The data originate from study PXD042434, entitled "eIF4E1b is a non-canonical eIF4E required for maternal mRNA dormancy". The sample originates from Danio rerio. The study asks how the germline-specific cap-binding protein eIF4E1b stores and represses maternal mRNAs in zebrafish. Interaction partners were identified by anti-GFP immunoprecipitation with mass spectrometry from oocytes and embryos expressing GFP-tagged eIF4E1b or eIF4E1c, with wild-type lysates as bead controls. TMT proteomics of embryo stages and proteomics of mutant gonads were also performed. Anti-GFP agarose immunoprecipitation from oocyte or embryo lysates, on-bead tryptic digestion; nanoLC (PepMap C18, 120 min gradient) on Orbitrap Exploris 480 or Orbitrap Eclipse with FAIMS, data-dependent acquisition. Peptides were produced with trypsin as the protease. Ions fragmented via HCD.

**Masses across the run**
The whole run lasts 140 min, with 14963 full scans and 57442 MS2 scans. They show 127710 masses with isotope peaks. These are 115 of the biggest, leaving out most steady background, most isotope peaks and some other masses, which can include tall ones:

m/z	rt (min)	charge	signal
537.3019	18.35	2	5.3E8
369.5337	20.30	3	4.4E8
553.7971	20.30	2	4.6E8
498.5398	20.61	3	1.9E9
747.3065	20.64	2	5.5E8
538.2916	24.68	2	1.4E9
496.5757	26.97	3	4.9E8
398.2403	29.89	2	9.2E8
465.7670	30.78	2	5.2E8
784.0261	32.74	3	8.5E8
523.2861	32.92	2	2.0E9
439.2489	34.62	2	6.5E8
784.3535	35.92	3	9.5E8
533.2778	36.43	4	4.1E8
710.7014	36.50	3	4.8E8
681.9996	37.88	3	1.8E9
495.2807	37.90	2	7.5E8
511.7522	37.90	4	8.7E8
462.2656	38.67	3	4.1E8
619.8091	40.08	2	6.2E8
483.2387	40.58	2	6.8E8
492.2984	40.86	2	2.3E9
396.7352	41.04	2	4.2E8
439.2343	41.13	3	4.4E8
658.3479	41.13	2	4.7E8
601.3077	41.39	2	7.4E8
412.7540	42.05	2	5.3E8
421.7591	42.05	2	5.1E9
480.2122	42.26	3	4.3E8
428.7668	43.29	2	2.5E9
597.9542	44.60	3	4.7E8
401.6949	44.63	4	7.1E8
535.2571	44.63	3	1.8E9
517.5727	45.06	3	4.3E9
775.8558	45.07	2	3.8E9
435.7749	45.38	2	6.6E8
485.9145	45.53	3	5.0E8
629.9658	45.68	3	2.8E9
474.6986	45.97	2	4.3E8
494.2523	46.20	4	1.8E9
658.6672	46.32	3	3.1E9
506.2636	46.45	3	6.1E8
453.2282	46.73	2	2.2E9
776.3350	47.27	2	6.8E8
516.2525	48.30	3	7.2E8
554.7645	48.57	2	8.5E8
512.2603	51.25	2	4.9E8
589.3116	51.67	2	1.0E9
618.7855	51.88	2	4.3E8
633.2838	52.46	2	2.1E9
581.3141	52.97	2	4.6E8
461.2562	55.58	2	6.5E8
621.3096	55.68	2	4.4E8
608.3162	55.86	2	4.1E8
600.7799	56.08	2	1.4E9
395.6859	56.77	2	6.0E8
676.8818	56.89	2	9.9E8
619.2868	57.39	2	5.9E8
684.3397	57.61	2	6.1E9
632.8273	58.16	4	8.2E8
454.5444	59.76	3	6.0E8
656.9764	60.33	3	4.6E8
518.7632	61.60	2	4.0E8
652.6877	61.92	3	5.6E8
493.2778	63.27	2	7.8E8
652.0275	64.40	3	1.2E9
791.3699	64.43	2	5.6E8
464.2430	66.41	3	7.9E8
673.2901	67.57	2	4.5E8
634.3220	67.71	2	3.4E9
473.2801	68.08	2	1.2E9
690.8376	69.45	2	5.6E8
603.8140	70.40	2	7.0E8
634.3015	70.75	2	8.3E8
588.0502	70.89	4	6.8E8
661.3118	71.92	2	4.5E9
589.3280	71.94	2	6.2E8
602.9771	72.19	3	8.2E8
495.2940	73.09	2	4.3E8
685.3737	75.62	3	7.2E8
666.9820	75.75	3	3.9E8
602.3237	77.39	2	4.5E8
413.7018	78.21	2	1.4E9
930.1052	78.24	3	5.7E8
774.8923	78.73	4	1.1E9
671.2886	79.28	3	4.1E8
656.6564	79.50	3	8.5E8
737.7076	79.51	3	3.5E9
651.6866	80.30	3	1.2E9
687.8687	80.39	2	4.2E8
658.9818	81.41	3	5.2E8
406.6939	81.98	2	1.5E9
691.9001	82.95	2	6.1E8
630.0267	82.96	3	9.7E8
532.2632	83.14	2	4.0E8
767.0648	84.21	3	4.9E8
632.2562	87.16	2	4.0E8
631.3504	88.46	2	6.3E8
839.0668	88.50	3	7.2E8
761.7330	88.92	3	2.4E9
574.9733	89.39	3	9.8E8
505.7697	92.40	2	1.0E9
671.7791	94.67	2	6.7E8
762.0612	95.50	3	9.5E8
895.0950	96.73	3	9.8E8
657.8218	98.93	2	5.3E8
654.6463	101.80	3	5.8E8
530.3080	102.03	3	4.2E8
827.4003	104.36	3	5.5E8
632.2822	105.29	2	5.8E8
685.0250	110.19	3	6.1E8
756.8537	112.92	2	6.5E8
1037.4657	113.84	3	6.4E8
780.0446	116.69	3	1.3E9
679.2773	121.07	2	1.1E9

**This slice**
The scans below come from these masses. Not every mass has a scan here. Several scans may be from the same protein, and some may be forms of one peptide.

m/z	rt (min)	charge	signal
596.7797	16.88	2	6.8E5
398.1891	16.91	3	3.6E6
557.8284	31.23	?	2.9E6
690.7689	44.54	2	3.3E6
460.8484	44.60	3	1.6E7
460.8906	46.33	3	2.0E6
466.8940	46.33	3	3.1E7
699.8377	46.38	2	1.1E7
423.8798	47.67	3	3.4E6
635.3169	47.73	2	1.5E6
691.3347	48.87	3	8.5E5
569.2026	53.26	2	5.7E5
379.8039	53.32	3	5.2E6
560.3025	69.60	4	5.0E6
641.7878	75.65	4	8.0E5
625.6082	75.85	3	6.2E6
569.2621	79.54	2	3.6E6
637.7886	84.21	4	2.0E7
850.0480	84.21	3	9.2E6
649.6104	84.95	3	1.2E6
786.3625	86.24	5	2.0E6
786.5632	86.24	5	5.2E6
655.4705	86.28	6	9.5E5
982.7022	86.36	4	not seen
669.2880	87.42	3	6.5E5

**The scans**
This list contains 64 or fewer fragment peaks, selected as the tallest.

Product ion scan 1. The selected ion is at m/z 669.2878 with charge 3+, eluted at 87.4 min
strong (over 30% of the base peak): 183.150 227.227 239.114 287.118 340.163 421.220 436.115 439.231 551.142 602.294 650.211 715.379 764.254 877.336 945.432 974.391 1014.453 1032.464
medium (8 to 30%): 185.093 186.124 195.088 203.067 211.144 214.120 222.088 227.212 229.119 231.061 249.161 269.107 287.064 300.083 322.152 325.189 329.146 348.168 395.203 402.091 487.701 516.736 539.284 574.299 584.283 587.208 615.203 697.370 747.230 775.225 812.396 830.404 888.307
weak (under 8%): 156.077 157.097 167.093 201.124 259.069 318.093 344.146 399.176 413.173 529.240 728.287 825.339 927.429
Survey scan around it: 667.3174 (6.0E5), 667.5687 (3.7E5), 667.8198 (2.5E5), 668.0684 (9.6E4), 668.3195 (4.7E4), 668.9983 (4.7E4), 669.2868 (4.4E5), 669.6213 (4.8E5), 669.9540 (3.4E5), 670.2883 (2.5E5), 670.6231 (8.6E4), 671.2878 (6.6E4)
Best hit: THTVYIDDSPINVDC[+45.9877]HM (prob. 90%)
From: Microfibril-associated glycoprotein 4-like (LOC100334800, A0A2R8PYX8)
Marked peaks: y2 287.12 | y3 436.12 | y4 551.14 | y5 650.21 | y6 764.25 | y7 877.34 | y8 974.39 | y8^2 487.70 | b2 239.11 | b3 340.16 | b4 439.23 | b5 602.29 | b6 715.38 | b7 830.40 | b8 945.43 | b9 1032.46 | b9^2 516.74 | y2-18 269.11 | y6-17 747.23 | y14-17^2 825.34 | b3-18 322.15 | b4-18 421.22 | b5-18 584.28 | b6-18 697.37 | b7-18 812.40 | b8-18 927.43 | b9-18 1014.45 | a5 574.30 | SP-28 internal 157.10 | PI-28 internal 183.15 | SP internal 185.09 | NV-28 internal 186.12 | TV internal 201.12 | DS internal 203.07 | PI internal 211.14 | NV internal 214.12 | ID internal 229.12 | DD internal 231.06 | C[+45.9877]H-28 internal 259.07 | C[+45.9877]H internal 287.06 | DDS-18 internal 300.08 | DDS internal 318.09 | PIN internal 325.19 | NVD internal 329.15 | IDD internal 344.15 | DC[+45.9877]H internal 402.09 | PINVD internal 539.28

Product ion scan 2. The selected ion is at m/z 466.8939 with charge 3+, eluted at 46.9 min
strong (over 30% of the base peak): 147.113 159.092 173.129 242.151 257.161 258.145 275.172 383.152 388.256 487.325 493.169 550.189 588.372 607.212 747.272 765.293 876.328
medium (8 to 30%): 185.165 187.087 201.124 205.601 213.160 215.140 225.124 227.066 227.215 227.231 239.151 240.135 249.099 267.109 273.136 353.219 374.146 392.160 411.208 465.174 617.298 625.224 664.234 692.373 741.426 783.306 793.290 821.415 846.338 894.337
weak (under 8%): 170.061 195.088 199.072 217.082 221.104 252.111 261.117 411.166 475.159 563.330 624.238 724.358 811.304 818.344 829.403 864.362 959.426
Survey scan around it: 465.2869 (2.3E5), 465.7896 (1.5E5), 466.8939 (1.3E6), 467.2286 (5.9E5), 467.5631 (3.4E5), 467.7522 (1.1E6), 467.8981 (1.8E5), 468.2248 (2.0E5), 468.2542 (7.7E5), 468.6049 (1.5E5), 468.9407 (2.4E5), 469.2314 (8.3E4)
Best hit: EDEHGGWTVIQK (prob. 99%)
From: Microfibril-associated glycoprotein 4-like (LOC100334800, A0A2R8PYX8)
Marked peaks: y1 147.11 | y2 275.17 | y3 388.26 | y4 487.33 | y5 588.37 | b6 625.22 | b7 811.30 | y2-18 257.16 | y2-17 258.15 | b2-18 227.07 | b4-18 493.17 | b5-18 550.19 | b6-18 607.21 | b7-18 793.29 | b8-18 894.34 | a2 217.08 | a7 783.31 | TV-28 internal 173.13 | VI-28 internal 185.17 | HG internal 195.09 | TV internal 201.12 | VI internal 213.16 | IQ internal 242.15 | EH-18 internal 249.10 | HGG internal 252.11 | EH internal 267.11 | imm(W) 159.09

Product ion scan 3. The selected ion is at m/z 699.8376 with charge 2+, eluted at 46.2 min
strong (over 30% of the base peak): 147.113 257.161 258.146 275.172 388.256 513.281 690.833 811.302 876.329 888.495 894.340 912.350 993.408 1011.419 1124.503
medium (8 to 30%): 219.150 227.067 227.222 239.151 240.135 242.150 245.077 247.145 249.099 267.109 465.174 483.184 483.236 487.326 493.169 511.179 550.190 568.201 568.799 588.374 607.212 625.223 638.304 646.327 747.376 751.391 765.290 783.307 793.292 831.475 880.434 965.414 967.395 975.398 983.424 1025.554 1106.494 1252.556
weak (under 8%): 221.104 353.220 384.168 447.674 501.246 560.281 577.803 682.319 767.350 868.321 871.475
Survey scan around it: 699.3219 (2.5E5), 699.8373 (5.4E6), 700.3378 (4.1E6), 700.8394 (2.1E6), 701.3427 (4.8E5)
Same neutral mass as scan 2, in a different charge state. Recurring here: that scan's b6, b7, y1, y2, y3, y4 and y5.
Best hit: EDEHGGWTVIQK (prob. 99%)
From: Microfibril-associated glycoprotein 4-like (LOC100334800, A0A2R8PYX8)
Marked peaks: y1 147.11 | y2 275.17 | y3 388.26 | y4 487.33 | y5 588.37 | y7 831.48 | y8 888.50 | y9 1025.55 | y9^2 513.28 | y10^2 577.80 | b2 245.08 | b4 511.18 | b5 568.20 | b6 625.22 | b7 811.30 | b8 912.35 | b9 1011.42 | b10 1124.50 | b11 1252.56 | y2-18 257.16 | y2-17 258.15 | y8-17 871.48 | y10-18^2 568.80 | b2-18 227.07 | b4-18 493.17 | b5-18 550.19 | b6-18 607.21 | b7-18 793.29 | b8-18 894.34 | b8-18^2 447.67 | b9-18 993.41 | b10-18 1106.49 | a4 483.18 | a7 783.31 | a9 983.42 | prec-18^2 690.83 | IQ internal 242.15 | EH-18 internal 249.10 | EH internal 267.11

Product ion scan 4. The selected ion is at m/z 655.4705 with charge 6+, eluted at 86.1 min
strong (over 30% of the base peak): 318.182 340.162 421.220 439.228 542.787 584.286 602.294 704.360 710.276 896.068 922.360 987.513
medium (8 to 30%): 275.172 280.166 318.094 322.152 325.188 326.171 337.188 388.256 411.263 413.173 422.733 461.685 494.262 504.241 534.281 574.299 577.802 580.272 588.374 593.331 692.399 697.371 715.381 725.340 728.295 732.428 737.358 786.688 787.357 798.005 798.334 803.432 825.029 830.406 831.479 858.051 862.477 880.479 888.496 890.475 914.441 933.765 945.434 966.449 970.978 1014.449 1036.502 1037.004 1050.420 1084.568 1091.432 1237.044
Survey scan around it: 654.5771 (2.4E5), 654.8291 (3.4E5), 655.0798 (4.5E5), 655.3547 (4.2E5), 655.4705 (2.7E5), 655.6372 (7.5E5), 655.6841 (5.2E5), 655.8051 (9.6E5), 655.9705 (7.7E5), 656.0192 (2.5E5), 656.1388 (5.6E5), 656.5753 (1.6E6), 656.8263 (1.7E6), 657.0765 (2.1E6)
Relative to scan 1, the neutral mass is about 1921.94 Da heavier. The peaks in common include scan 1's b3, b4, b5, b6, b7 and b8.
Best hit: THTVYIDDSPINVDC[+45.9877]HMISEGREDEHGGWTVIQK (prob. 90%)
From: Microfibril-associated glycoprotein 4-like (LOC100334800, A0A2R8PYX8)
Marked peaks: y2 275.17 | y3 388.26 | y5 588.37 | y7 831.48 | y8 888.50 | y10^2 577.80 | y16^2 914.44 | y17^2 970.98 | y18^2 1036.50 | y20^3 786.69 | y21^2 1237.04 | y21^3 825.03 | y22^3 858.05 | y23^3 896.07 | y24^3 933.77 | b3 340.16 | b4 439.23 | b5 602.29 | b6 715.38 | b7 830.41 | b8 945.43 | b3-18 322.15 | b4-18 421.22 | b5-18 584.29 | b6-18 697.37 | b9-18 1014.45 | a5 574.30 | DDS internal 318.09 | PIN internal 325.19 | y18^2 iso1 1037.00

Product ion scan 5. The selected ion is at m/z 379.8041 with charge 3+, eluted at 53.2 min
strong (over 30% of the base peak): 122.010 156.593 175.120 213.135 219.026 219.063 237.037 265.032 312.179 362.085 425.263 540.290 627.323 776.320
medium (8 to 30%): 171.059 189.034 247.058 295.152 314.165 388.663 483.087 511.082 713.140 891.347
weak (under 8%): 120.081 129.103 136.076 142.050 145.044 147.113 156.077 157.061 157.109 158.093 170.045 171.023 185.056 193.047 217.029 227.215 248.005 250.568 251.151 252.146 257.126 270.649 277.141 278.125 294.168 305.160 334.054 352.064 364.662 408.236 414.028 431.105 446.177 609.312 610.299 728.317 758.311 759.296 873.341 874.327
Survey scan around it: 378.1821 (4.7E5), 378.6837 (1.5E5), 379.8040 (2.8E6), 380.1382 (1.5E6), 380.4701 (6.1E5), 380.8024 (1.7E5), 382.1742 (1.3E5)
Best hit: PC[+45.9877]DC[+45.9877]SDLHR (prob. 90%)
From: Microfibril-associated glycoprotein 4-like (LOC100334800, A0A2R8PYX8)
Marked peaks: y1 175.12 | y2 312.18 | y2^2 156.59 | y3 425.26 | y3^2 213.14 | y4 540.29 | y4^2 270.65 | y5 627.32 | y5^2 314.17 | y6 776.32 | y6^2 388.66 | y7 891.35 | y7^2 446.18 | b2 247.06 | b3 362.09 | b4 511.08 | b6 713.14 | y1-18 157.11 | y1-17 158.09 | y2-18 294.17 | y2-17 295.15 | y3-17 408.24 | y5-18 609.31 | y5-17 610.30 | y5-18^2 305.16 | y6-18 758.31 | y6-17 759.30 | y7-18 873.34 | y7-17 874.33 | a2 219.06 | a4 483.09 | C[+45.9877]S-18 internal 219.03 | C[+45.9877]S internal 237.04 | LH internal 251.15 | C[+45.9877]D internal 265.03 | DC[+45.9877]S-18 internal 334.05 | DC[+45.9877]S internal 352.06 | C[+45.9877]DC[+45.9877] internal 414.03

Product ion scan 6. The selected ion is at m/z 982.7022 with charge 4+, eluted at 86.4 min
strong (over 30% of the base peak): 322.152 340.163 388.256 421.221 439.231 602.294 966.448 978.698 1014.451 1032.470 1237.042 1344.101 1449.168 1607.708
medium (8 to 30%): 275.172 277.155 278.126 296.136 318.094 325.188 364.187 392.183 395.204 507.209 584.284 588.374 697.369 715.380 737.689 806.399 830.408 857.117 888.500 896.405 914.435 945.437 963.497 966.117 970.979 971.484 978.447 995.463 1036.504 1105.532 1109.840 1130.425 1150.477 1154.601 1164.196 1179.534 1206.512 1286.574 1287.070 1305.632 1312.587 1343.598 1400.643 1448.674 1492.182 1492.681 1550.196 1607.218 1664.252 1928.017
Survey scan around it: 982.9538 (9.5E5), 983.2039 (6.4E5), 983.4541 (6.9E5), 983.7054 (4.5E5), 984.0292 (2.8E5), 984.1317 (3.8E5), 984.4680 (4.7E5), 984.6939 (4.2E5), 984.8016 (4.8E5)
The same neutral mass as scan 4, in a different charge state and at about the same time. The peaks in common include that scan's y2, y3, y5, y8, y16^2, y17^2, y18^2 and y21^2.
Best hit: THTVYIDDSPINVDC[+45.9877]HMISEGREDEHGGWTVIQK (prob. 90%)
From: Microfibril-associated glycoprotein 4-like (LOC100334800, A0A2R8PYX8)
Marked peaks: y2 275.17 | y3 388.26 | y5 588.37 | y8 888.50 | y10 1154.60 | y14^2 806.40 | y16^2 914.44 | y17^2 970.98 | y18^2 1036.50 | y20^2 1179.53 | y21^2 1237.04 | y22^2 1286.57 | y23^2 1343.60 | y25^2 1448.67 | y25^3 966.12 | y26^2 1492.18 | y28^2 1607.22 | b3 340.16 | b4 439.23 | b5 602.29 | b6 715.38 | b7 830.41 | b8 945.44 | b9 1032.47 | b3-18 322.15 | b4-18 421.22 | b5-18 584.28 | b6-18 697.37 | b9-18 1014.45 | prec-17^4 978.45 | YI internal 277.16 | DDS internal 318.09 | PIN internal 325.19 | TVY internal 364.19 | YID internal 392.18 | YIDD internal 507.21 | y25^3 iso1 966.45 | y17^2 iso1 971.48 | prec-17^4 iso1 978.70 | y22^2 iso1 1287.07 | y23^2 iso1 1344.10 | y25^2 iso1 1449.17 | y26^2 iso1 1492.68 | y28^2 iso1 1607.71

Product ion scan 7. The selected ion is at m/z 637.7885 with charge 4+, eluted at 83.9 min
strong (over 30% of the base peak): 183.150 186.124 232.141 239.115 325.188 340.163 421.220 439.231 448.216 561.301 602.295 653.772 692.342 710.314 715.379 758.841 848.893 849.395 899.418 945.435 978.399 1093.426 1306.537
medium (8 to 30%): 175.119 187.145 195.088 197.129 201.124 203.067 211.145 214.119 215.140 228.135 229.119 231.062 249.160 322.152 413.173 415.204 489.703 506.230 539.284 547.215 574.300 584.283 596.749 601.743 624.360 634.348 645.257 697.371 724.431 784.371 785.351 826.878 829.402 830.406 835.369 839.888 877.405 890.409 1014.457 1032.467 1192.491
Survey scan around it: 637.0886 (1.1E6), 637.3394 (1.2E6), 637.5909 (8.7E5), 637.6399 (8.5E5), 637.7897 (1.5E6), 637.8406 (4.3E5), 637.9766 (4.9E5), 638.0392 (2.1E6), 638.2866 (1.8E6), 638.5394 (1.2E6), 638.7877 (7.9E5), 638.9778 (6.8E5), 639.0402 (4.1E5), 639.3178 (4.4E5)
Against scan 1, the neutral mass is about 542.28 Da heavier. The peaks in common include that scan's b2, b3, b4, b5, b6, b7, b8 and b9. Shifted by that mass: that scan's y2 to 829.40 (y7 here), y3 to 978.40 (y8 here), y4 to 1093.43 (y9 here), y5 to 1192.49 (y10 here), y6 to 1306.54 (y11 here).
Best hit: THTVYIDDSPINVDC[+45.9877]HMISEGR (prob. 90%)
From: Microfibril-associated glycoprotein 4-like (LOC100334800, A0A2R8PYX8)
Marked peaks: y1 175.12 | y2 232.14 | y4 448.22 | y5 561.30 | y6 692.34 | y7 829.40 | y7^2 415.20 | y8 978.40 | y8^2 489.70 | y9 1093.43 | y9^2 547.22 | y10 1192.49 | y10^2 596.75 | y11 1306.54 | y11^2 653.77 | y12^2 710.31 | y13^2 758.84 | y13^3 506.23 | b2 239.12 | b3 340.16 | b4 439.23 | b5 602.30 | b6 715.38 | b7 830.41 | b8 945.44 | b9 1032.47 | y11-17^2 645.26 | b3-18 322.15 | b4-18 421.22 | b5-18 584.28 | b6-18 697.37 | b9-18 1014.46 | a5 574.30 | PI-28 internal 183.15 | NV-28 internal 186.12 | TV internal 201.12 | DS internal 203.07 | PI internal 211.15 | NV internal 214.12 | IN internal 228.14 | ID internal 229.12 | DD internal 231.06 | PIN internal 325.19 | PINVD internal 539.28

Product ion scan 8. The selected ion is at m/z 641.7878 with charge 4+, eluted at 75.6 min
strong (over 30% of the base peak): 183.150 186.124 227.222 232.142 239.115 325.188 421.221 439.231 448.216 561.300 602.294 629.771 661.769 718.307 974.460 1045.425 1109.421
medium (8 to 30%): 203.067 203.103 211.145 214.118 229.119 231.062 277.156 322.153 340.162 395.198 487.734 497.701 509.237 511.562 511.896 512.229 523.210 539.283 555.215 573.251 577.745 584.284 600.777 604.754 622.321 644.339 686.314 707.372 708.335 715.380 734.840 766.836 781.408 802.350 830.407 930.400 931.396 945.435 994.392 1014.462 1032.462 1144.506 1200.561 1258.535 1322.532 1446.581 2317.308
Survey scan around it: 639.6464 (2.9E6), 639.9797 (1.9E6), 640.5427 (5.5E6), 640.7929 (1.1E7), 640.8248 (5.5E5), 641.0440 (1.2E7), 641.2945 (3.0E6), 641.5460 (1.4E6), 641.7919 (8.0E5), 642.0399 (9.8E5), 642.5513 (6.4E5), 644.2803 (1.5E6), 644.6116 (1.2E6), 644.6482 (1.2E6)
Relative to scan 7, the neutral mass is about 16.00 Da heavier. The peaks in common include that scan's b5, b6, b7, b8, b9, y2, y4 and y5. Moved by the same mass, divided by the ion's charge: that scan's y6 to 708.34, y8 to 994.39, y8^2 to 497.70, y9 to 1109.42, y9^2 to 555.22.
Best hit: THTVYIDDSPINVDC[+45.9877]HM[+15.9949]ISEGR (prob. 90%)
From: Microfibril-associated glycoprotein 4-like (LOC100334800, A0A2R8PYX8)
Marked peaks: y2 232.14 | y4 448.22 | y5 561.30 | y6 708.34 | y8 994.39 | y8^2 497.70 | y9 1109.42 | y9^2 555.22 | y11 1322.53 | y11^2 661.77 | y12^2 718.31 | y13^2 766.84 | y13^3 511.56 | b2 239.12 | b3 340.16 | b4 439.23 | b5 602.29 | b6 715.38 | b7 830.41 | b8 945.44 | b9 1032.46 | y6-64 644.34 | y8-64 930.40 | y9-64 1045.43 | y11-64 1258.54 | y11-64^2 629.77 | y12-64^2 686.31 | y13-64^2 734.84 | b3-18 322.15 | b4-18 421.22 | b5-18 584.28 | b9-18 1014.46 | PI-28 internal 183.15 | NV-28 internal 186.12 | DS internal 203.07 | PI internal 211.15 | NV internal 214.12 | ID internal 229.12 | DD internal 231.06 | YI internal 277.16 | PIN internal 325.19 | PINVD internal 539.28 | y13^3 iso1 511.90 | y13^3 iso2 512.23

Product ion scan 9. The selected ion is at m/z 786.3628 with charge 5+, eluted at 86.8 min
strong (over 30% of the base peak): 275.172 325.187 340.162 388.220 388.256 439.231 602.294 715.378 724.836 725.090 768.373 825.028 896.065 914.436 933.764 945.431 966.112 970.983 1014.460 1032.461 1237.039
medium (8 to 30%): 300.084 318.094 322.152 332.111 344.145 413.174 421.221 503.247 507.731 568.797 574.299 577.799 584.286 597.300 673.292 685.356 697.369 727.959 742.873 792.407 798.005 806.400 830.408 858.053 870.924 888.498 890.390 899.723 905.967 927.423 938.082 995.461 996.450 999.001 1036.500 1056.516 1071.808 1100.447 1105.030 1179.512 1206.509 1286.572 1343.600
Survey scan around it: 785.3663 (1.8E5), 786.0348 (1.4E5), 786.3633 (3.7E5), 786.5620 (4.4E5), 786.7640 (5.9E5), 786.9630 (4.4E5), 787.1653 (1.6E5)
Same neutral mass as scan 4, in a different charge state. Shared peaks include scan 4's y16^2, y17^2, y18^2, y21^2, y21^3, y22^3, y23^3 and y24^3.
Best hit: THTVYIDDSPINVDC[+45.9877]HMISEGREDEHGGWTVIQK (prob. 90%)
From: Microfibril-associated glycoprotein 4-like (LOC100334800, A0A2R8PYX8)
Marked peaks: y2 275.17 | y3 388.26 | y8 888.50 | y10^2 577.80 | y14^2 806.40 | y15^2 870.92 | y16^2 914.44 | y17^2 970.98 | y18^2 1036.50 | y19^2 1105.03 | y21^2 1237.04 | y21^3 825.03 | y22^2 1286.57 | y22^3 858.05 | y23^2 1343.60 | y23^3 896.07 | y24^3 933.76 | y25^3 966.11 | y28^3 1071.81 | b3 340.16 | b4 439.23 | b5 602.29 | b6 715.38 | b7 830.41 | b8 945.43 | b9 1032.46 | y10-18^2 568.80 | b3-18 322.15 | b4-18 421.22 | b5-18 584.29 | b6-18 697.37 | b8-18 927.42 | b9-18 1014.46 | b9-18^2 507.73 | a5 574.30 | DDS-18 internal 300.08 | DDS internal 318.09 | PIN internal 325.19 | IDD internal 344.15

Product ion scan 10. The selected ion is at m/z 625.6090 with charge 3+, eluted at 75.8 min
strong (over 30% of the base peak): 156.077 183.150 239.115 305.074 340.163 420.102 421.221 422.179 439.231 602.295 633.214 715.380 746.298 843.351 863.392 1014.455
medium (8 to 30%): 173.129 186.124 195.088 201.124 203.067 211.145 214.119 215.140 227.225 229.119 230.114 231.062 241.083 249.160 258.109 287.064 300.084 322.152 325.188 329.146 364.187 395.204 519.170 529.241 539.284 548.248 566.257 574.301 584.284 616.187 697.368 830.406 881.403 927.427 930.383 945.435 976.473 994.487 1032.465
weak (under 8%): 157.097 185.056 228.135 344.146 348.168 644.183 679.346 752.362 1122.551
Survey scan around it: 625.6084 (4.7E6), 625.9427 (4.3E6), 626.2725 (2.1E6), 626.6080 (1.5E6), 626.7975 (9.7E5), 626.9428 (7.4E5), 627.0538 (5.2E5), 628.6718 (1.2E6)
Against scan 1, the neutral mass is about 131.04 Da lighter. Recurring here: scan 1's b2, b3, b4, b5, b6, b7, b8 and b9. Shifted by that mass: that scan's y2 to 156.08 (y1 here), y3 to 305.07 (y2 here), y4 to 420.10 (y3 here), y5 to 519.17 (y4 here), y6 to 633.21 (y5 here).
Best hit: THTVYIDDSPINVDC[+45.9877]H (prob. 90%)
From: Microfibril-associated glycoprotein 4-like (LOC100334800, A0A2R8PYX8)
Marked peaks: y1 156.08 | y2 305.07 | y3 420.10 | y4 519.17 | y5 633.21 | y6 746.30 | y7 843.35 | y7^2 422.18 | y8 930.38 | b2 239.12 | b3 340.16 | b4 439.23 | b5 602.30 | b6 715.38 | b7 830.41 | b8 945.44 | b9 1032.47 | y2-18 287.06 | y5-17 616.19 | b3-18 322.15 | b4-18 421.22 | b5-18 584.28 | b6-18 697.37 | b8-18 927.43 | b9-18 1014.46 | a5 574.30 | TV-28 internal 173.13 | PI-28 internal 183.15 | DS-18 internal 185.06 | NV-28 internal 186.12 | TV internal 201.12 | DS internal 203.07 | PI internal 211.15 | NV internal 214.12 | IN internal 228.14 | ID internal 229.12 | DD internal 231.06 | PIN internal 325.19 | NVD internal 329.15 | IDD internal 344.15 | TVY internal 364.19 | PINVD internal 539.28

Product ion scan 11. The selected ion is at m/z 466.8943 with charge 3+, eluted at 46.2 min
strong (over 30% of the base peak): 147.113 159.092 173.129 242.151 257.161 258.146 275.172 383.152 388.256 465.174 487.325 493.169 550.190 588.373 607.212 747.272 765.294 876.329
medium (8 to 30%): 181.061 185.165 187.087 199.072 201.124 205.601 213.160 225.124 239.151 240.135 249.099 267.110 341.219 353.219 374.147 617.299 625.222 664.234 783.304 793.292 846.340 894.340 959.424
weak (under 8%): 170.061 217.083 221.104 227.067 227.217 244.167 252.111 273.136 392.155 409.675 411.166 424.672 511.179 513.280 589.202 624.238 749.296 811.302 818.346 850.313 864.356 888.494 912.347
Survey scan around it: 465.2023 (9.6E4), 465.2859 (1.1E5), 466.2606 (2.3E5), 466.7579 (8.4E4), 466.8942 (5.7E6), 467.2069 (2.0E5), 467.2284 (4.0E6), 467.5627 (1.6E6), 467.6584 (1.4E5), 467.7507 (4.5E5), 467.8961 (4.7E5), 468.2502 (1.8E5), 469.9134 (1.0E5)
Same neutral mass as scan 3, at another charge and at about the same time. Shared peaks include that scan's b8, y1, y2, y3, y4, y5, y8 and y9^2.
Best hit: EDEHGGWTVIQK (prob. 99%)
From: Microfibril-associated glycoprotein 4-like (LOC100334800, A0A2R8PYX8)
Marked peaks: y1 147.11 | y2 275.17 | y3 388.26 | y4 487.33 | y4^2 244.17 | y5 588.37 | y8 888.49 | y9^2 513.28 | b4 511.18 | b6 625.22 | b7 811.30 | b8 912.35 | y2-18 257.16 | y2-17 258.15 | b2-18 227.07 | b4-18 493.17 | b5-18 550.19 | b6-18 607.21 | b7-18 793.29 | b8-18 894.34 | a2 217.08 | a7 783.30 | TV-28 internal 173.13 | VI-28 internal 185.17 | TV internal 201.12 | VI internal 213.16 | IQ internal 242.15 | EH-18 internal 249.10 | HGG internal 252.11 | EH internal 267.11 | VIQ internal 341.22 | imm(W) 159.09

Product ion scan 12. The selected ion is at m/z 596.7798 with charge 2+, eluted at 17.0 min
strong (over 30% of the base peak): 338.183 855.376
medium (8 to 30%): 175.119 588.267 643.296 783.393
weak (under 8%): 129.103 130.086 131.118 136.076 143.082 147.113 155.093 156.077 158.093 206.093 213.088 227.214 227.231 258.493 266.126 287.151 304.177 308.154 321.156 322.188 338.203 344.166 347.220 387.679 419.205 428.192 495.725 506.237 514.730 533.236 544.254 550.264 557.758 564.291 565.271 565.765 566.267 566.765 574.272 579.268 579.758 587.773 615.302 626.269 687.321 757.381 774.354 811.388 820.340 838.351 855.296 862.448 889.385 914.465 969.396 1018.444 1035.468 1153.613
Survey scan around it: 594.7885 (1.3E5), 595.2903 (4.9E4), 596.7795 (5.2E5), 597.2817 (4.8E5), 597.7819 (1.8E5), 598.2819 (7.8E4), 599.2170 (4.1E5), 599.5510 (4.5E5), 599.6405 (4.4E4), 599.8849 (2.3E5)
Best hit: FRDSHPDYR (prob. 99%)
From: Microfibril-associated glycoprotein 4-like (LOC100334800, A0A2R8PYX8)
Marked peaks: y1 175.12 | y2 338.18 | y4 550.26 | y5 687.32 | y5^2 344.17 | y6 774.35 | y6^2 387.68 | y7 889.39 | b2 304.18 | b3 419.21 | b4 506.24 | b5 643.30 | b7 855.38 | b7^2 428.19 | b8 1018.44 | y1-17 158.09 | y2-17 321.16 | y4-17 533.24 | y8-17^2 514.73 | b2-17 287.15 | b5-17 626.27 | b7-17 838.35 | a5 615.30 | prec-18^2 587.77 | prec-17^2 588.27 | PD internal 213.09 | imm(Y) 136.08

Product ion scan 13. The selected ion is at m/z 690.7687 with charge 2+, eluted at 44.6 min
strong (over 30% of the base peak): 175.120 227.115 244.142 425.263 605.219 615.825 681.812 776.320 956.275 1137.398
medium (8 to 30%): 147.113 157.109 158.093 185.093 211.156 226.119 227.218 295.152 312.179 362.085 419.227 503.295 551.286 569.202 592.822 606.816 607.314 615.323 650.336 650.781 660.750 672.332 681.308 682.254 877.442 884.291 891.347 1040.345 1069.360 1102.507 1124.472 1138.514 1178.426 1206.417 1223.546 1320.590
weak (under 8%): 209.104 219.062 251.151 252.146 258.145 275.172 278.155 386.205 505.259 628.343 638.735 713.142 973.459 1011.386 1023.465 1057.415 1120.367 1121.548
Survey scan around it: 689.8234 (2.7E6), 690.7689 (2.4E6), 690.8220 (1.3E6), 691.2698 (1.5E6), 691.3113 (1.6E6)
Compared with scan 5, the neutral mass is about 243.13 Da heavier. The peaks in common include that scan's y1, y2, y3, y6 and y7. Moved by the same mass: that scan's b3 to 605.22 (b5 here), b6 to 956.28 (b8 here).
Best hit: SRPC[+45.9877]DC[+45.9877]SDLHR (prob. 90%)
From: Microfibril-associated glycoprotein 4-like (LOC100334800, A0A2R8PYX8)
Marked peaks: y1 175.12 | y2 312.18 | y3 425.26 | y6 776.32 | y7 891.35 | y8 1040.35 | y9 1137.40 | y9^2 569.20 | b2 244.14 | b5 605.22 | b8 956.28 | b9 1069.36 | b10 1206.42 | y1-18 157.11 | y1-17 158.09 | y2-17 295.15 | y9-17 1120.37 | y10-17^2 638.74 | b2-17 227.12 | a10 1178.43 | prec-17^2 682.25 | LH internal 251.15 | PC[+45.9877]D internal 362.09 | PC[+45.9877]DC[+45.9877]SD internal 713.14

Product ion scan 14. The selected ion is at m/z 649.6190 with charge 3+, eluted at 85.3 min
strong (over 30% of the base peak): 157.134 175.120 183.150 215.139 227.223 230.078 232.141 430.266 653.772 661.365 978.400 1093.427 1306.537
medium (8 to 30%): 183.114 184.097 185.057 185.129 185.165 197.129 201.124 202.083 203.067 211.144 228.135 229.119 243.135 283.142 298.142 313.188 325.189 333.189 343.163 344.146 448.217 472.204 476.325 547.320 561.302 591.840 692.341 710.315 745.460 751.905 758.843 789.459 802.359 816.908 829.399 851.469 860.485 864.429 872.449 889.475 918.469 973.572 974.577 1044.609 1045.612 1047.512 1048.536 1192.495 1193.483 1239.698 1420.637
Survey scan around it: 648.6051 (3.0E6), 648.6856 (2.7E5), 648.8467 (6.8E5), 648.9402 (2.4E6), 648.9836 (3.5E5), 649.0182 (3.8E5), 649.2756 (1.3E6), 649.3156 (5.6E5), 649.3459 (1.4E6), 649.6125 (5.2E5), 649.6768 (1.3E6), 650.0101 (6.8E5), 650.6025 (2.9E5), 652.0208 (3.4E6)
Relative to scan 7, the neutral mass is about 601.29 Da lighter. The peaks in common include that scan's y7, y8, y9, y10, y11, y11^2, y12^2 and y13^2. Moved by the same mass: that scan's b7 to 229.12 (b2 here), b8 to 344.15 (b3 here).
Best hit: IDDSPINVDC[+45.9877]HMISEGR (prob. 90%)
From: Microfibril-associated glycoprotein 4-like (LOC100334800, A0A2R8PYX8)
Marked peaks: y1 175.12 | y2 232.14 | y4 448.22 | y5 561.30 | y6 692.34 | y7 829.40 | y8 978.40 | y9 1093.43 | y10 1192.50 | y11 1306.54 | y11^2 653.77 | y12^2 710.32 | y13^2 758.84 | y14^2 802.36 | b2 229.12 | b3 344.15 | a2 201.12 | PIN internal 325.19

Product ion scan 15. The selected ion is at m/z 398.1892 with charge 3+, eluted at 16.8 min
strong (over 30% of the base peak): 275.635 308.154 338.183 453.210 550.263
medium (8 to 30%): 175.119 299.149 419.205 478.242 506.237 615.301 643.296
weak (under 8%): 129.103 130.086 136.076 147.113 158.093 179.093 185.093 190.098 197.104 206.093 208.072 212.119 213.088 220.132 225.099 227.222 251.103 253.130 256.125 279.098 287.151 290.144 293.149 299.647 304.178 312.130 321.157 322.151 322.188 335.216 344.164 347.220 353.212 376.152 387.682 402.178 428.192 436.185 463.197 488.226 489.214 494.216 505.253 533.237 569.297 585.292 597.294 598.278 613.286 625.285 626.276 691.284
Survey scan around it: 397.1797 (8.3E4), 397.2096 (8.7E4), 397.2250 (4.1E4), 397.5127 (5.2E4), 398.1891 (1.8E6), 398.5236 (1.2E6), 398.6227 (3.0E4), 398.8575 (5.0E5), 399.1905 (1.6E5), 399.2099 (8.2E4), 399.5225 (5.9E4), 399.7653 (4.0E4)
Same neutral mass as scan 12, in a different charge state and at about the same time. The peaks in common include scan 12's b4, b5, b7^2, y1, y2, y4, y5^2 and y6^2.
Best hit: FRDSHPDYR (prob. 99%)
From: Microfibril-associated glycoprotein 4-like (LOC100334800, A0A2R8PYX8)
Marked peaks: y1 175.12 | y2 338.18 | y3 453.21 | y4 550.26 | y4^2 275.64 | y5^2 344.16 | y6^2 387.68 | b2 304.18 | b3 419.21 | b4 506.24 | b5 643.30 | b5^2 322.15 | b7^2 428.19 | y1-17 158.09 | y2-17 321.16 | y3-17 436.19 | y4-17 533.24 | b2-17 287.15 | b3-17 402.18 | b4-18 488.23 | b4-17 489.21 | b5-18 625.29 | b5-17 626.28 | a4 478.24 | a5 615.30 | PD-28 internal 185.09 | SH-28 internal 197.10 | PD internal 213.09 | SH internal 225.10 | DY-28 internal 251.10 | DY internal 279.10 | PDY internal 376.15 | imm(Y) 136.08

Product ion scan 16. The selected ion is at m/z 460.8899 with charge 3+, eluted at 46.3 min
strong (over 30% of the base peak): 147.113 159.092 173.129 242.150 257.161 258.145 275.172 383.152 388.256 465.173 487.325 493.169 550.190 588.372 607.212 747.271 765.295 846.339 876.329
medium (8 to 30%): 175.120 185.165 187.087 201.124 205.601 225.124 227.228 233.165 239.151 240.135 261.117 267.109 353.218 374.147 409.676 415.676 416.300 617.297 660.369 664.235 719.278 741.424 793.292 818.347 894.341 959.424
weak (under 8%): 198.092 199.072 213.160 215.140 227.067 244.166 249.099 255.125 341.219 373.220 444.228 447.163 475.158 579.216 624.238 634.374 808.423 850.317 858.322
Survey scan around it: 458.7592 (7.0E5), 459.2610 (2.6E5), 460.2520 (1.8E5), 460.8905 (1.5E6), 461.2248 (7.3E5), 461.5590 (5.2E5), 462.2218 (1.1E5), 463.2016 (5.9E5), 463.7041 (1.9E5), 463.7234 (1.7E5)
Best hit: E[-18.0106]DEHGGWTVIQK (prob. 30%) / EDE[-18.0106]HGGWTVIQK (prob. 30%) / ED[-18.0106]EHGGWTVIQK (prob. 25%)
These differ only in where the modification sits.
From: Microfibril-associated glycoprotein 4-like (LOC100334800, A0A2R8PYX8)
Marked peaks (top candidate): y1 147.11 | y2 275.17 | y3 388.26 | y4 487.33 | y4^2 244.17 | y5 588.37 | b2 227.07 | b4 493.17 | b5 550.19 | b6 607.21 | b7 793.29 | b8 894.34 | y2-18 257.16 | y2-17 258.15 | b4-18 475.16 | b8-18 876.33 | a2 199.07 | a4 465.17 | a6 579.22 | a7 765.30 | TV-28 internal 173.13 | VI-28 internal 185.17 | TV internal 201.12 | VI internal 213.16 | IQ internal 242.15 | EH-18 internal 249.10 | EH internal 267.11 | VIQ internal 341.22 | GWTV internal 444.23 | imm(W) 159.09

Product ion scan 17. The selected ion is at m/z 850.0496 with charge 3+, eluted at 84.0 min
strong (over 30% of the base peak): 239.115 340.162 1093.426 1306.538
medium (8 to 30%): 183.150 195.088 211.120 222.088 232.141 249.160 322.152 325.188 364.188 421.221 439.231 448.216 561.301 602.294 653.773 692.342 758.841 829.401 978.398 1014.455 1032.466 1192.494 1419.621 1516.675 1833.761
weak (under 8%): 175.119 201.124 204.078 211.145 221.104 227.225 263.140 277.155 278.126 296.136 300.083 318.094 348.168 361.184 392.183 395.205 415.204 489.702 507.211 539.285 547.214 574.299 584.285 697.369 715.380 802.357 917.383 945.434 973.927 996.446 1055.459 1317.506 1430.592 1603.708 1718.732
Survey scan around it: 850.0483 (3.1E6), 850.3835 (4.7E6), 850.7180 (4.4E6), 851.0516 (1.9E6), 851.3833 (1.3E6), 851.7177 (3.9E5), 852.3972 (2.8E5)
Same neutral mass as scan 7, in a different charge state and at about the same time. Recurring here: that scan's y8, y8^2, y9, y9^2, y10, y11, y11^2 and y13^2.
Best hit: THTVYIDDSPINVDC[+45.9877]HMISEGR (prob. 90%)
From: Microfibril-associated glycoprotein 4-like (LOC100334800, A0A2R8PYX8)
Marked peaks: y1 175.12 | y2 232.14 | y3 361.18 | y4 448.22 | y5 561.30 | y6 692.34 | y7 829.40 | y7^2 415.20 | y8 978.40 | y8^2 489.70 | y9 1093.43 | y9^2 547.21 | y10 1192.49 | y11 1306.54 | y11^2 653.77 | y12 1419.62 | y13 1516.68 | y13^2 758.84 | y14 1603.71 | y14^2 802.36 | y15 1718.73 | y16 1833.76 | y16^2 917.38 | y17^2 973.93 | y18^2 1055.46 | b2 239.12 | b3 340.16 | b4 439.23 | b5 602.29 | b6 715.38 | b8 945.43 | b9 1032.47 | b2-18 221.10 | b3-18 322.15 | b4-18 421.22 | b5-18 584.29 | b6-18 697.37 | b9-18 1014.46 | a2 211.12 | a5 574.30 | PI-28 internal 183.15 | TV internal 201.12 | PI internal 211.15 | YI-28 internal 249.16 | VY internal 263.14 | YI internal 277.16 | DDS-18 internal 300.08 | DDS internal 318.09 | PIN internal 325.19 | TVY internal 364.19 | YID internal 392.18 | YIDD internal 507.21 | PINVD internal 539.29

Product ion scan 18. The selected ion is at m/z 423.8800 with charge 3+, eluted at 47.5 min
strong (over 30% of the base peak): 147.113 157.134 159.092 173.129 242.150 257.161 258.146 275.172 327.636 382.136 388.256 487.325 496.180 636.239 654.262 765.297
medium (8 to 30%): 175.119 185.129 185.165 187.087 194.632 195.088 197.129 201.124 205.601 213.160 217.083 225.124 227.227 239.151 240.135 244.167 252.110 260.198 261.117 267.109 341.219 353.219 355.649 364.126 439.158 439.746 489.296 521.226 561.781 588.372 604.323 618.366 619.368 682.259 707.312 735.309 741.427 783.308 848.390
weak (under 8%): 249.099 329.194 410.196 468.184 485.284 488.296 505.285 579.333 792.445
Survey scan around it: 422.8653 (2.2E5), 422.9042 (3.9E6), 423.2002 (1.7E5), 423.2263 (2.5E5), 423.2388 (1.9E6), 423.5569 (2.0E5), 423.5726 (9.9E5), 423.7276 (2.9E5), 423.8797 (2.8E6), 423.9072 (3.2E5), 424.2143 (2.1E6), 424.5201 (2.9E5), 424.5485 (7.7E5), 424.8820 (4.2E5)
Compared with scan 2, the neutral mass is about 129.04 Da lighter. Shared peaks include scan 2's y1, y2, y3, y4 and y5. Shifted by that mass: that scan's b6 to 496.18 (b5 here), b7 to 682.26 (b6 here).
Best hit: DEHGGWTVIQK (prob. 99%)
From: Microfibril-associated glycoprotein 4-like (LOC100334800, A0A2R8PYX8)
Marked peaks: y1 147.11 | y2 275.17 | y3 388.26 | y3^2 194.63 | y4 487.33 | y4^2 244.17 | y5 588.37 | b3 382.14 | b4 439.16 | b5 496.18 | b6 682.26 | b7 783.31 | y2-18 257.16 | y2-17 258.15 | b3-18 364.13 | b7-18 765.30 | a2 217.08 | a5 468.18 | a6 654.26 | TV-28 internal 173.13 | VI-28 internal 185.17 | HG internal 195.09 | TV internal 201.12 | VI internal 213.16 | IQ internal 242.15 | EH-18 internal 249.10 | HGG internal 252.11 | EH internal 267.11 | VIQ internal 341.22 | imm(W) 159.09

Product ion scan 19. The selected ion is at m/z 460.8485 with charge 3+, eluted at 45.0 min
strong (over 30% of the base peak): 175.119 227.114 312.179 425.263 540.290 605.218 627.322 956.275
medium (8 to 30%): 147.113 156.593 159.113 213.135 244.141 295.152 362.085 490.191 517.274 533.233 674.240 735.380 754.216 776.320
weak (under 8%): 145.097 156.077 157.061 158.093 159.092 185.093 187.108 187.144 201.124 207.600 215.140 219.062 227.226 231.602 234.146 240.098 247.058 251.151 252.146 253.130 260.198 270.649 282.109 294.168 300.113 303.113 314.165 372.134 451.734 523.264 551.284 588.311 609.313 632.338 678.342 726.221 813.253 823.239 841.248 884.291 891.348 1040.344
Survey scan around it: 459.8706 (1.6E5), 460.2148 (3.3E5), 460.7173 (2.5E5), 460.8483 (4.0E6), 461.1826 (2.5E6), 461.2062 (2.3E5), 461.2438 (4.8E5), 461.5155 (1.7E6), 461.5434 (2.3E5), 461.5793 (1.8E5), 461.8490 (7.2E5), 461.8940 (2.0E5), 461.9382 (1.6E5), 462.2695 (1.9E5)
Same neutral mass as scan 13, in a different charge state and at about the same time. Shared peaks include scan 13's b5, b8, y1, y2, y3, y6, y7 and y8.
Best hit: SRPC[+45.9877]DC[+45.9877]SDLHR (prob. 90%)
From: Microfibril-associated glycoprotein 4-like (LOC100334800, A0A2R8PYX8)
Marked peaks: y1 175.12 | y2 312.18 | y2^2 156.59 | y3 425.26 | y3^2 213.14 | y4 540.29 | y4^2 270.65 | y5 627.32 | y5^2 314.17 | y6 776.32 | y7 891.35 | y8 1040.34 | b2 244.14 | b4 490.19 | b5 605.22 | b5^2 303.11 | b6 754.22 | b7 841.25 | b8 956.28 | y1-17 158.09 | y2-18 294.17 | y2-17 295.15 | y4-17 523.26 | y5-18 609.31 | b2-17 227.11 | b7-18 823.24 | a6 726.22 | a7 813.25 | PC[+45.9877]-28 internal 219.06 | PC[+45.9877] internal 247.06 | LH internal 251.15 | PC[+45.9877]D internal 362.09

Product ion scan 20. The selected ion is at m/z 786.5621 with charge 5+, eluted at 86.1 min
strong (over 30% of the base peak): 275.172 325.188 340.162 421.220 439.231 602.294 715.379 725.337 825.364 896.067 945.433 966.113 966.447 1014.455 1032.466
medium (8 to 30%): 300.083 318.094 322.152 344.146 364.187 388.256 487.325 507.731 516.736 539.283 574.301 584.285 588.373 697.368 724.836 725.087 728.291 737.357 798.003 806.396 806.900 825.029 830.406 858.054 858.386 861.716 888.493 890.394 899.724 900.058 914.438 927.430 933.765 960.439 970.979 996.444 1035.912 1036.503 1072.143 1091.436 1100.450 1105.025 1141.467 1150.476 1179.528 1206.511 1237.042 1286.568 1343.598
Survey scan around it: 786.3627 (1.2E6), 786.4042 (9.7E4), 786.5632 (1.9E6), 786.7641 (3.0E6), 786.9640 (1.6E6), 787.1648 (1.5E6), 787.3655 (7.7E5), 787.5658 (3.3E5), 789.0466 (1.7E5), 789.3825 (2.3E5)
Best hit: THTVYIDDSPINVDC[+45.9877]HMISEGREDEHGGWTVIQK via the M+1 peak (prob. 90%)
From: Microfibril-associated glycoprotein 4-like (LOC100334800, A0A2R8PYX8)
Marked peaks: y2 275.17 | y3 388.26 | y4 487.33 | y5 588.37 | y8 888.49 | y14^2 806.40 | y16^2 914.44 | y17^2 970.98 | y18^2 1036.50 | y19^2 1105.03 | y20^2 1179.53 | y21^2 1237.04 | y21^3 825.03 | y22^2 1286.57 | y22^3 858.05 | y23^2 1343.60 | y23^3 896.07 | y24^3 933.77 | y25^3 966.11 | b3 340.16 | b4 439.23 | b5 602.29 | b6 715.38 | b7 830.41 | b8 945.43 | b9 1032.47 | b9^2 516.74 | b3-18 322.15 | b4-18 421.22 | b5-18 584.29 | b6-18 697.37 | b8-18 927.43 | b9-18 1014.46 | b9-18^2 507.73 | a5 574.30 | DDS-18 internal 300.08 | DDS internal 318.09 | PIN internal 325.19 | IDD internal 344.15 | TVY internal 364.19 | PINVD internal 539.28 | y14^2 iso1 806.90 | y21^3 iso1 825.36 | y22^3 iso1 858.39 | y25^3 iso1 966.45

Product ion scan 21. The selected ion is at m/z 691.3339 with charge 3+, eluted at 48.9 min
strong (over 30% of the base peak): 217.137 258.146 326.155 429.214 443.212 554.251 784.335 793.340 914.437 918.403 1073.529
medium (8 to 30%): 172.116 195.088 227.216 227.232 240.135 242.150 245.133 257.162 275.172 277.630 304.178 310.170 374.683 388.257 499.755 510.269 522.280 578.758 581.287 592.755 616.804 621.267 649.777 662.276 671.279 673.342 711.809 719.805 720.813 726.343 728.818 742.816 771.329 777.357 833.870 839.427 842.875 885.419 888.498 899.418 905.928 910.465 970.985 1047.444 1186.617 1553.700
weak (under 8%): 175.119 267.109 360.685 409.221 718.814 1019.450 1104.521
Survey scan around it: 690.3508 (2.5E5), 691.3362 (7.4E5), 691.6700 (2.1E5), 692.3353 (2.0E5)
Against scan 11, this peptide measures about 673.32 Da heavier. Shared peaks include that scan's y2, y3 and y8.
Best hit: MISEGREDEHGGWTVIQK (prob. 99%)
From: Microfibril-associated glycoprotein 4-like (LOC100334800, A0A2R8PYX8)
Marked peaks: y2 275.17 | y3 388.26 | y8 888.50 | y16^2 914.44 | y17^2 970.99 | b2 245.13 | b8 918.40 | b9 1047.44 | b10^2 592.76 | b11^2 621.27 | b12^2 649.78 | b13^2 742.82 | b14^2 793.34 | b15^2 842.88 | b16^2 899.42 | y2-18 257.16 | y2-17 258.15 | y16-17^2 905.93 | b14-18^2 784.34 | b15-18^2 833.87 | a2 217.14 | a9 1019.45 | HG internal 195.09 | IQ internal 242.15 | EH internal 267.11

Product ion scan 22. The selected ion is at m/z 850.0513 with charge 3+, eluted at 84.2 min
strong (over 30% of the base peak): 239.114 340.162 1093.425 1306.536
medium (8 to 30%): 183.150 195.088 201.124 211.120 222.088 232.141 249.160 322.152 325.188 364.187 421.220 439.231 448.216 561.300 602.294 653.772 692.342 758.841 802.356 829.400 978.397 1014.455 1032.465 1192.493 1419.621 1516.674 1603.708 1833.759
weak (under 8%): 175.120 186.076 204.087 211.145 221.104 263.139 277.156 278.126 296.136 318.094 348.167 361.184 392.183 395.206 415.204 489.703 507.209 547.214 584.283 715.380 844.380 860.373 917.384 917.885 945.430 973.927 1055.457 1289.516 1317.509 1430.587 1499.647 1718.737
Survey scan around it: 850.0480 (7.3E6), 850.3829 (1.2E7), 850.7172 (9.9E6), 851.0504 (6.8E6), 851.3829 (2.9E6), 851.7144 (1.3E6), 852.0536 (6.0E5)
Same precursor as scan 17 and at about the same time. The peaks in common include scan 17's y13^2, y14, y14^2, y15, y16, y16^2, y17^2 and y18^2.
Best hit: THTVYIDDSPINVDC[+45.9877]HMISEGR (prob. 90%)
From: Microfibril-associated glycoprotein 4-like (LOC100334800, A0A2R8PYX8)
Marked peaks: y1 175.12 | y2 232.14 | y3 361.18 | y4 448.22 | y5 561.30 | y6 692.34 | y7 829.40 | y7^2 415.20 | y8 978.40 | y8^2 489.70 | y9 1093.43 | y9^2 547.21 | y10 1192.49 | y11 1306.54 | y11^2 653.77 | y12 1419.62 | y13 1516.67 | y13^2 758.84 | y14 1603.71 | y14^2 802.36 | y15 1718.74 | y16 1833.76 | y16^2 917.38 | y17^2 973.93 | y18^2 1055.46 | b2 239.11 | b3 340.16 | b4 439.23 | b5 602.29 | b6 715.38 | b8 945.43 | b9 1032.47 | b15^2 860.37 | y11-17 1289.52 | y13-17 1499.65 | b2-18 221.10 | b3-18 322.15 | b4-18 421.22 | b5-18 584.28 | b9-18 1014.46 | a2 211.12 | prec-17^3 844.38 | PI-28 internal 183.15 | TV internal 201.12 | PI internal 211.15 | YI-28 internal 249.16 | VY internal 263.14 | YI internal 277.16 | DDS internal 318.09 | PIN internal 325.19 | TVY internal 364.19 | YID internal 392.18 | YIDD internal 507.21 | y16^2 iso1 917.89

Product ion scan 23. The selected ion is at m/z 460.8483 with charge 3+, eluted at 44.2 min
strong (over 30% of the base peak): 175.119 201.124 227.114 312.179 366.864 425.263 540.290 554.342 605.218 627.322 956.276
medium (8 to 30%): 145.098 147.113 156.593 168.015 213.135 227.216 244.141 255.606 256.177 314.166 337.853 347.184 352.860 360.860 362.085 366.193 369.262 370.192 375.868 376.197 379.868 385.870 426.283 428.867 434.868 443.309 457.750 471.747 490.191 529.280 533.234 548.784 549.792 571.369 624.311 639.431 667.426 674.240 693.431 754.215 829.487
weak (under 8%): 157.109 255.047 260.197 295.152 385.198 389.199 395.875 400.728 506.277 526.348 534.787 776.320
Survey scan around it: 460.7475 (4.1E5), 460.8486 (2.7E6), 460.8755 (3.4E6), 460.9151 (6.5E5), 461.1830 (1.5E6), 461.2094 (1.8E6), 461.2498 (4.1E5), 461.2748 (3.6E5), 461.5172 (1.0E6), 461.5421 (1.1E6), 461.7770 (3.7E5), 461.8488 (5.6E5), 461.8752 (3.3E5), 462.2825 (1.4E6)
Same neutral mass as scan 13, in a different charge state and at about the same time. Shared peaks include that scan's b2, b5, b8, y1, y2, y3 and y6.
Best hit: SRPC[+45.9877]DC[+45.9877]SDLHR (prob. 90%)
From: Microfibril-associated glycoprotein 4-like (LOC100334800, A0A2R8PYX8)
Marked peaks: y1 175.12 | y2 312.18 | y2^2 156.59 | y3 425.26 | y3^2 213.14 | y4 540.29 | y5 627.32 | y5^2 314.17 | y6 776.32 | b2 244.14 | b4 490.19 | b5 605.22 | b6 754.22 | b8 956.28 | y1-18 157.11 | y2-17 295.15 | b2-17 227.11 | PC[+45.9877]D internal 362.09

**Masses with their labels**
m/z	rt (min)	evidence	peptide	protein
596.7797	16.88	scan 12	FRDSHPDYR	Microfibril-associated glycoprotein 4-like (A0A2R8PYX8)
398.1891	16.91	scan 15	FRDSHPDYR	Microfibril-associated glycoprotein 4-like (A0A2R8PYX8)
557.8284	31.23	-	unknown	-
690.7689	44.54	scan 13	SRPC[+45.9877]DC[+45.9877]SDLHR	Microfibril-associated glycoprotein 4-like (A0A2R8PYX8)
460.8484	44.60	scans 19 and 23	SRPC[+45.9877]DC[+45.9877]SDLHR	Microfibril-associated glycoprotein 4-like (A0A2R8PYX8)
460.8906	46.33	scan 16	E[-18.0106]DEHGGWTVIQK (site uncertain)	Microfibril-associated glycoprotein 4-like (A0A2R8PYX8)
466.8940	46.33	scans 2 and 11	EDEHGGWTVIQK	Microfibril-associated glycoprotein 4-like (A0A2R8PYX8)
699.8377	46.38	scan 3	EDEHGGWTVIQK	Microfibril-associated glycoprotein 4-like (A0A2R8PYX8)
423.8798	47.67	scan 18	DEHGGWTVIQK	Microfibril-associated glycoprotein 4-like (A0A2R8PYX8)
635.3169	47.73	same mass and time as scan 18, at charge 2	DEHGGWTVIQK	Microfibril-associated glycoprotein 4-like (A0A2R8PYX8)
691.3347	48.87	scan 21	MISEGREDEHGGWTVIQK	Microfibril-associated glycoprotein 4-like (A0A2R8PYX8)
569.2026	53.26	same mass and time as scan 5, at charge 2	PC[+45.9877]DC[+45.9877]SDLHR	Microfibril-associated glycoprotein 4-like (A0A2R8PYX8)
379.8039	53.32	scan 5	PC[+45.9877]DC[+45.9877]SDLHR	Microfibril-associated glycoprotein 4-like (A0A2R8PYX8)
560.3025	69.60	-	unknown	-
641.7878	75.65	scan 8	THTVYIDDSPINVDC[+45.9877]HM[+15.9949]ISEGR	Microfibril-associated glycoprotein 4-like (A0A2R8PYX8)
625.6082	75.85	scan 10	THTVYIDDSPINVDC[+45.9877]H	Microfibril-associated glycoprotein 4-like (A0A2R8PYX8)
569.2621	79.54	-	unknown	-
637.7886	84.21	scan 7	THTVYIDDSPINVDC[+45.9877]HMISEGR	Microfibril-associated glycoprotein 4-like (A0A2R8PYX8)
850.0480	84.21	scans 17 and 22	THTVYIDDSPINVDC[+45.9877]HMISEGR	Microfibril-associated glycoprotein 4-like (A0A2R8PYX8)
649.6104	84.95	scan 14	IDDSPINVDC[+45.9877]HMISEGR	Microfibril-associated glycoprotein 4-like (A0A2R8PYX8)
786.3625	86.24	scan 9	THTVYIDDSPINVDC[+45.9877]HMISEGREDEHGGWTVIQK	Microfibril-associated glycoprotein 4-like (A0A2R8PYX8)
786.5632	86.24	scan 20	THTVYIDDSPINVDC[+45.9877]HMISEGREDEHGGWTVIQK via the M+1 peak	Microfibril-associated glycoprotein 4-like (A0A2R8PYX8)
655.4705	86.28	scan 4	THTVYIDDSPINVDC[+45.9877]HMISEGREDEHGGWTVIQK	Microfibril-associated glycoprotein 4-like (A0A2R8PYX8)
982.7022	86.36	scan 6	THTVYIDDSPINVDC[+45.9877]HMISEGREDEHGGWTVIQK	Microfibril-associated glycoprotein 4-like (A0A2R8PYX8)
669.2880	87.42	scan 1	THTVYIDDSPINVDC[+45.9877]HM	Microfibril-associated glycoprotein 4-like (A0A2R8PYX8)

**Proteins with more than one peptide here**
- Scans 1, 2, 3, 4, 5, 6, 7, 8, 9, 10, 11, 12, 13, 14, 15, 16, 17, 18, 19, 20, 21, 22 and 23: 11 peptides of Microfibril-associated glycoprotein 4-like (LOC100334800, A0A2R8PYX8). These scans cover residues 17-36 and 44-77 of its 246 residues.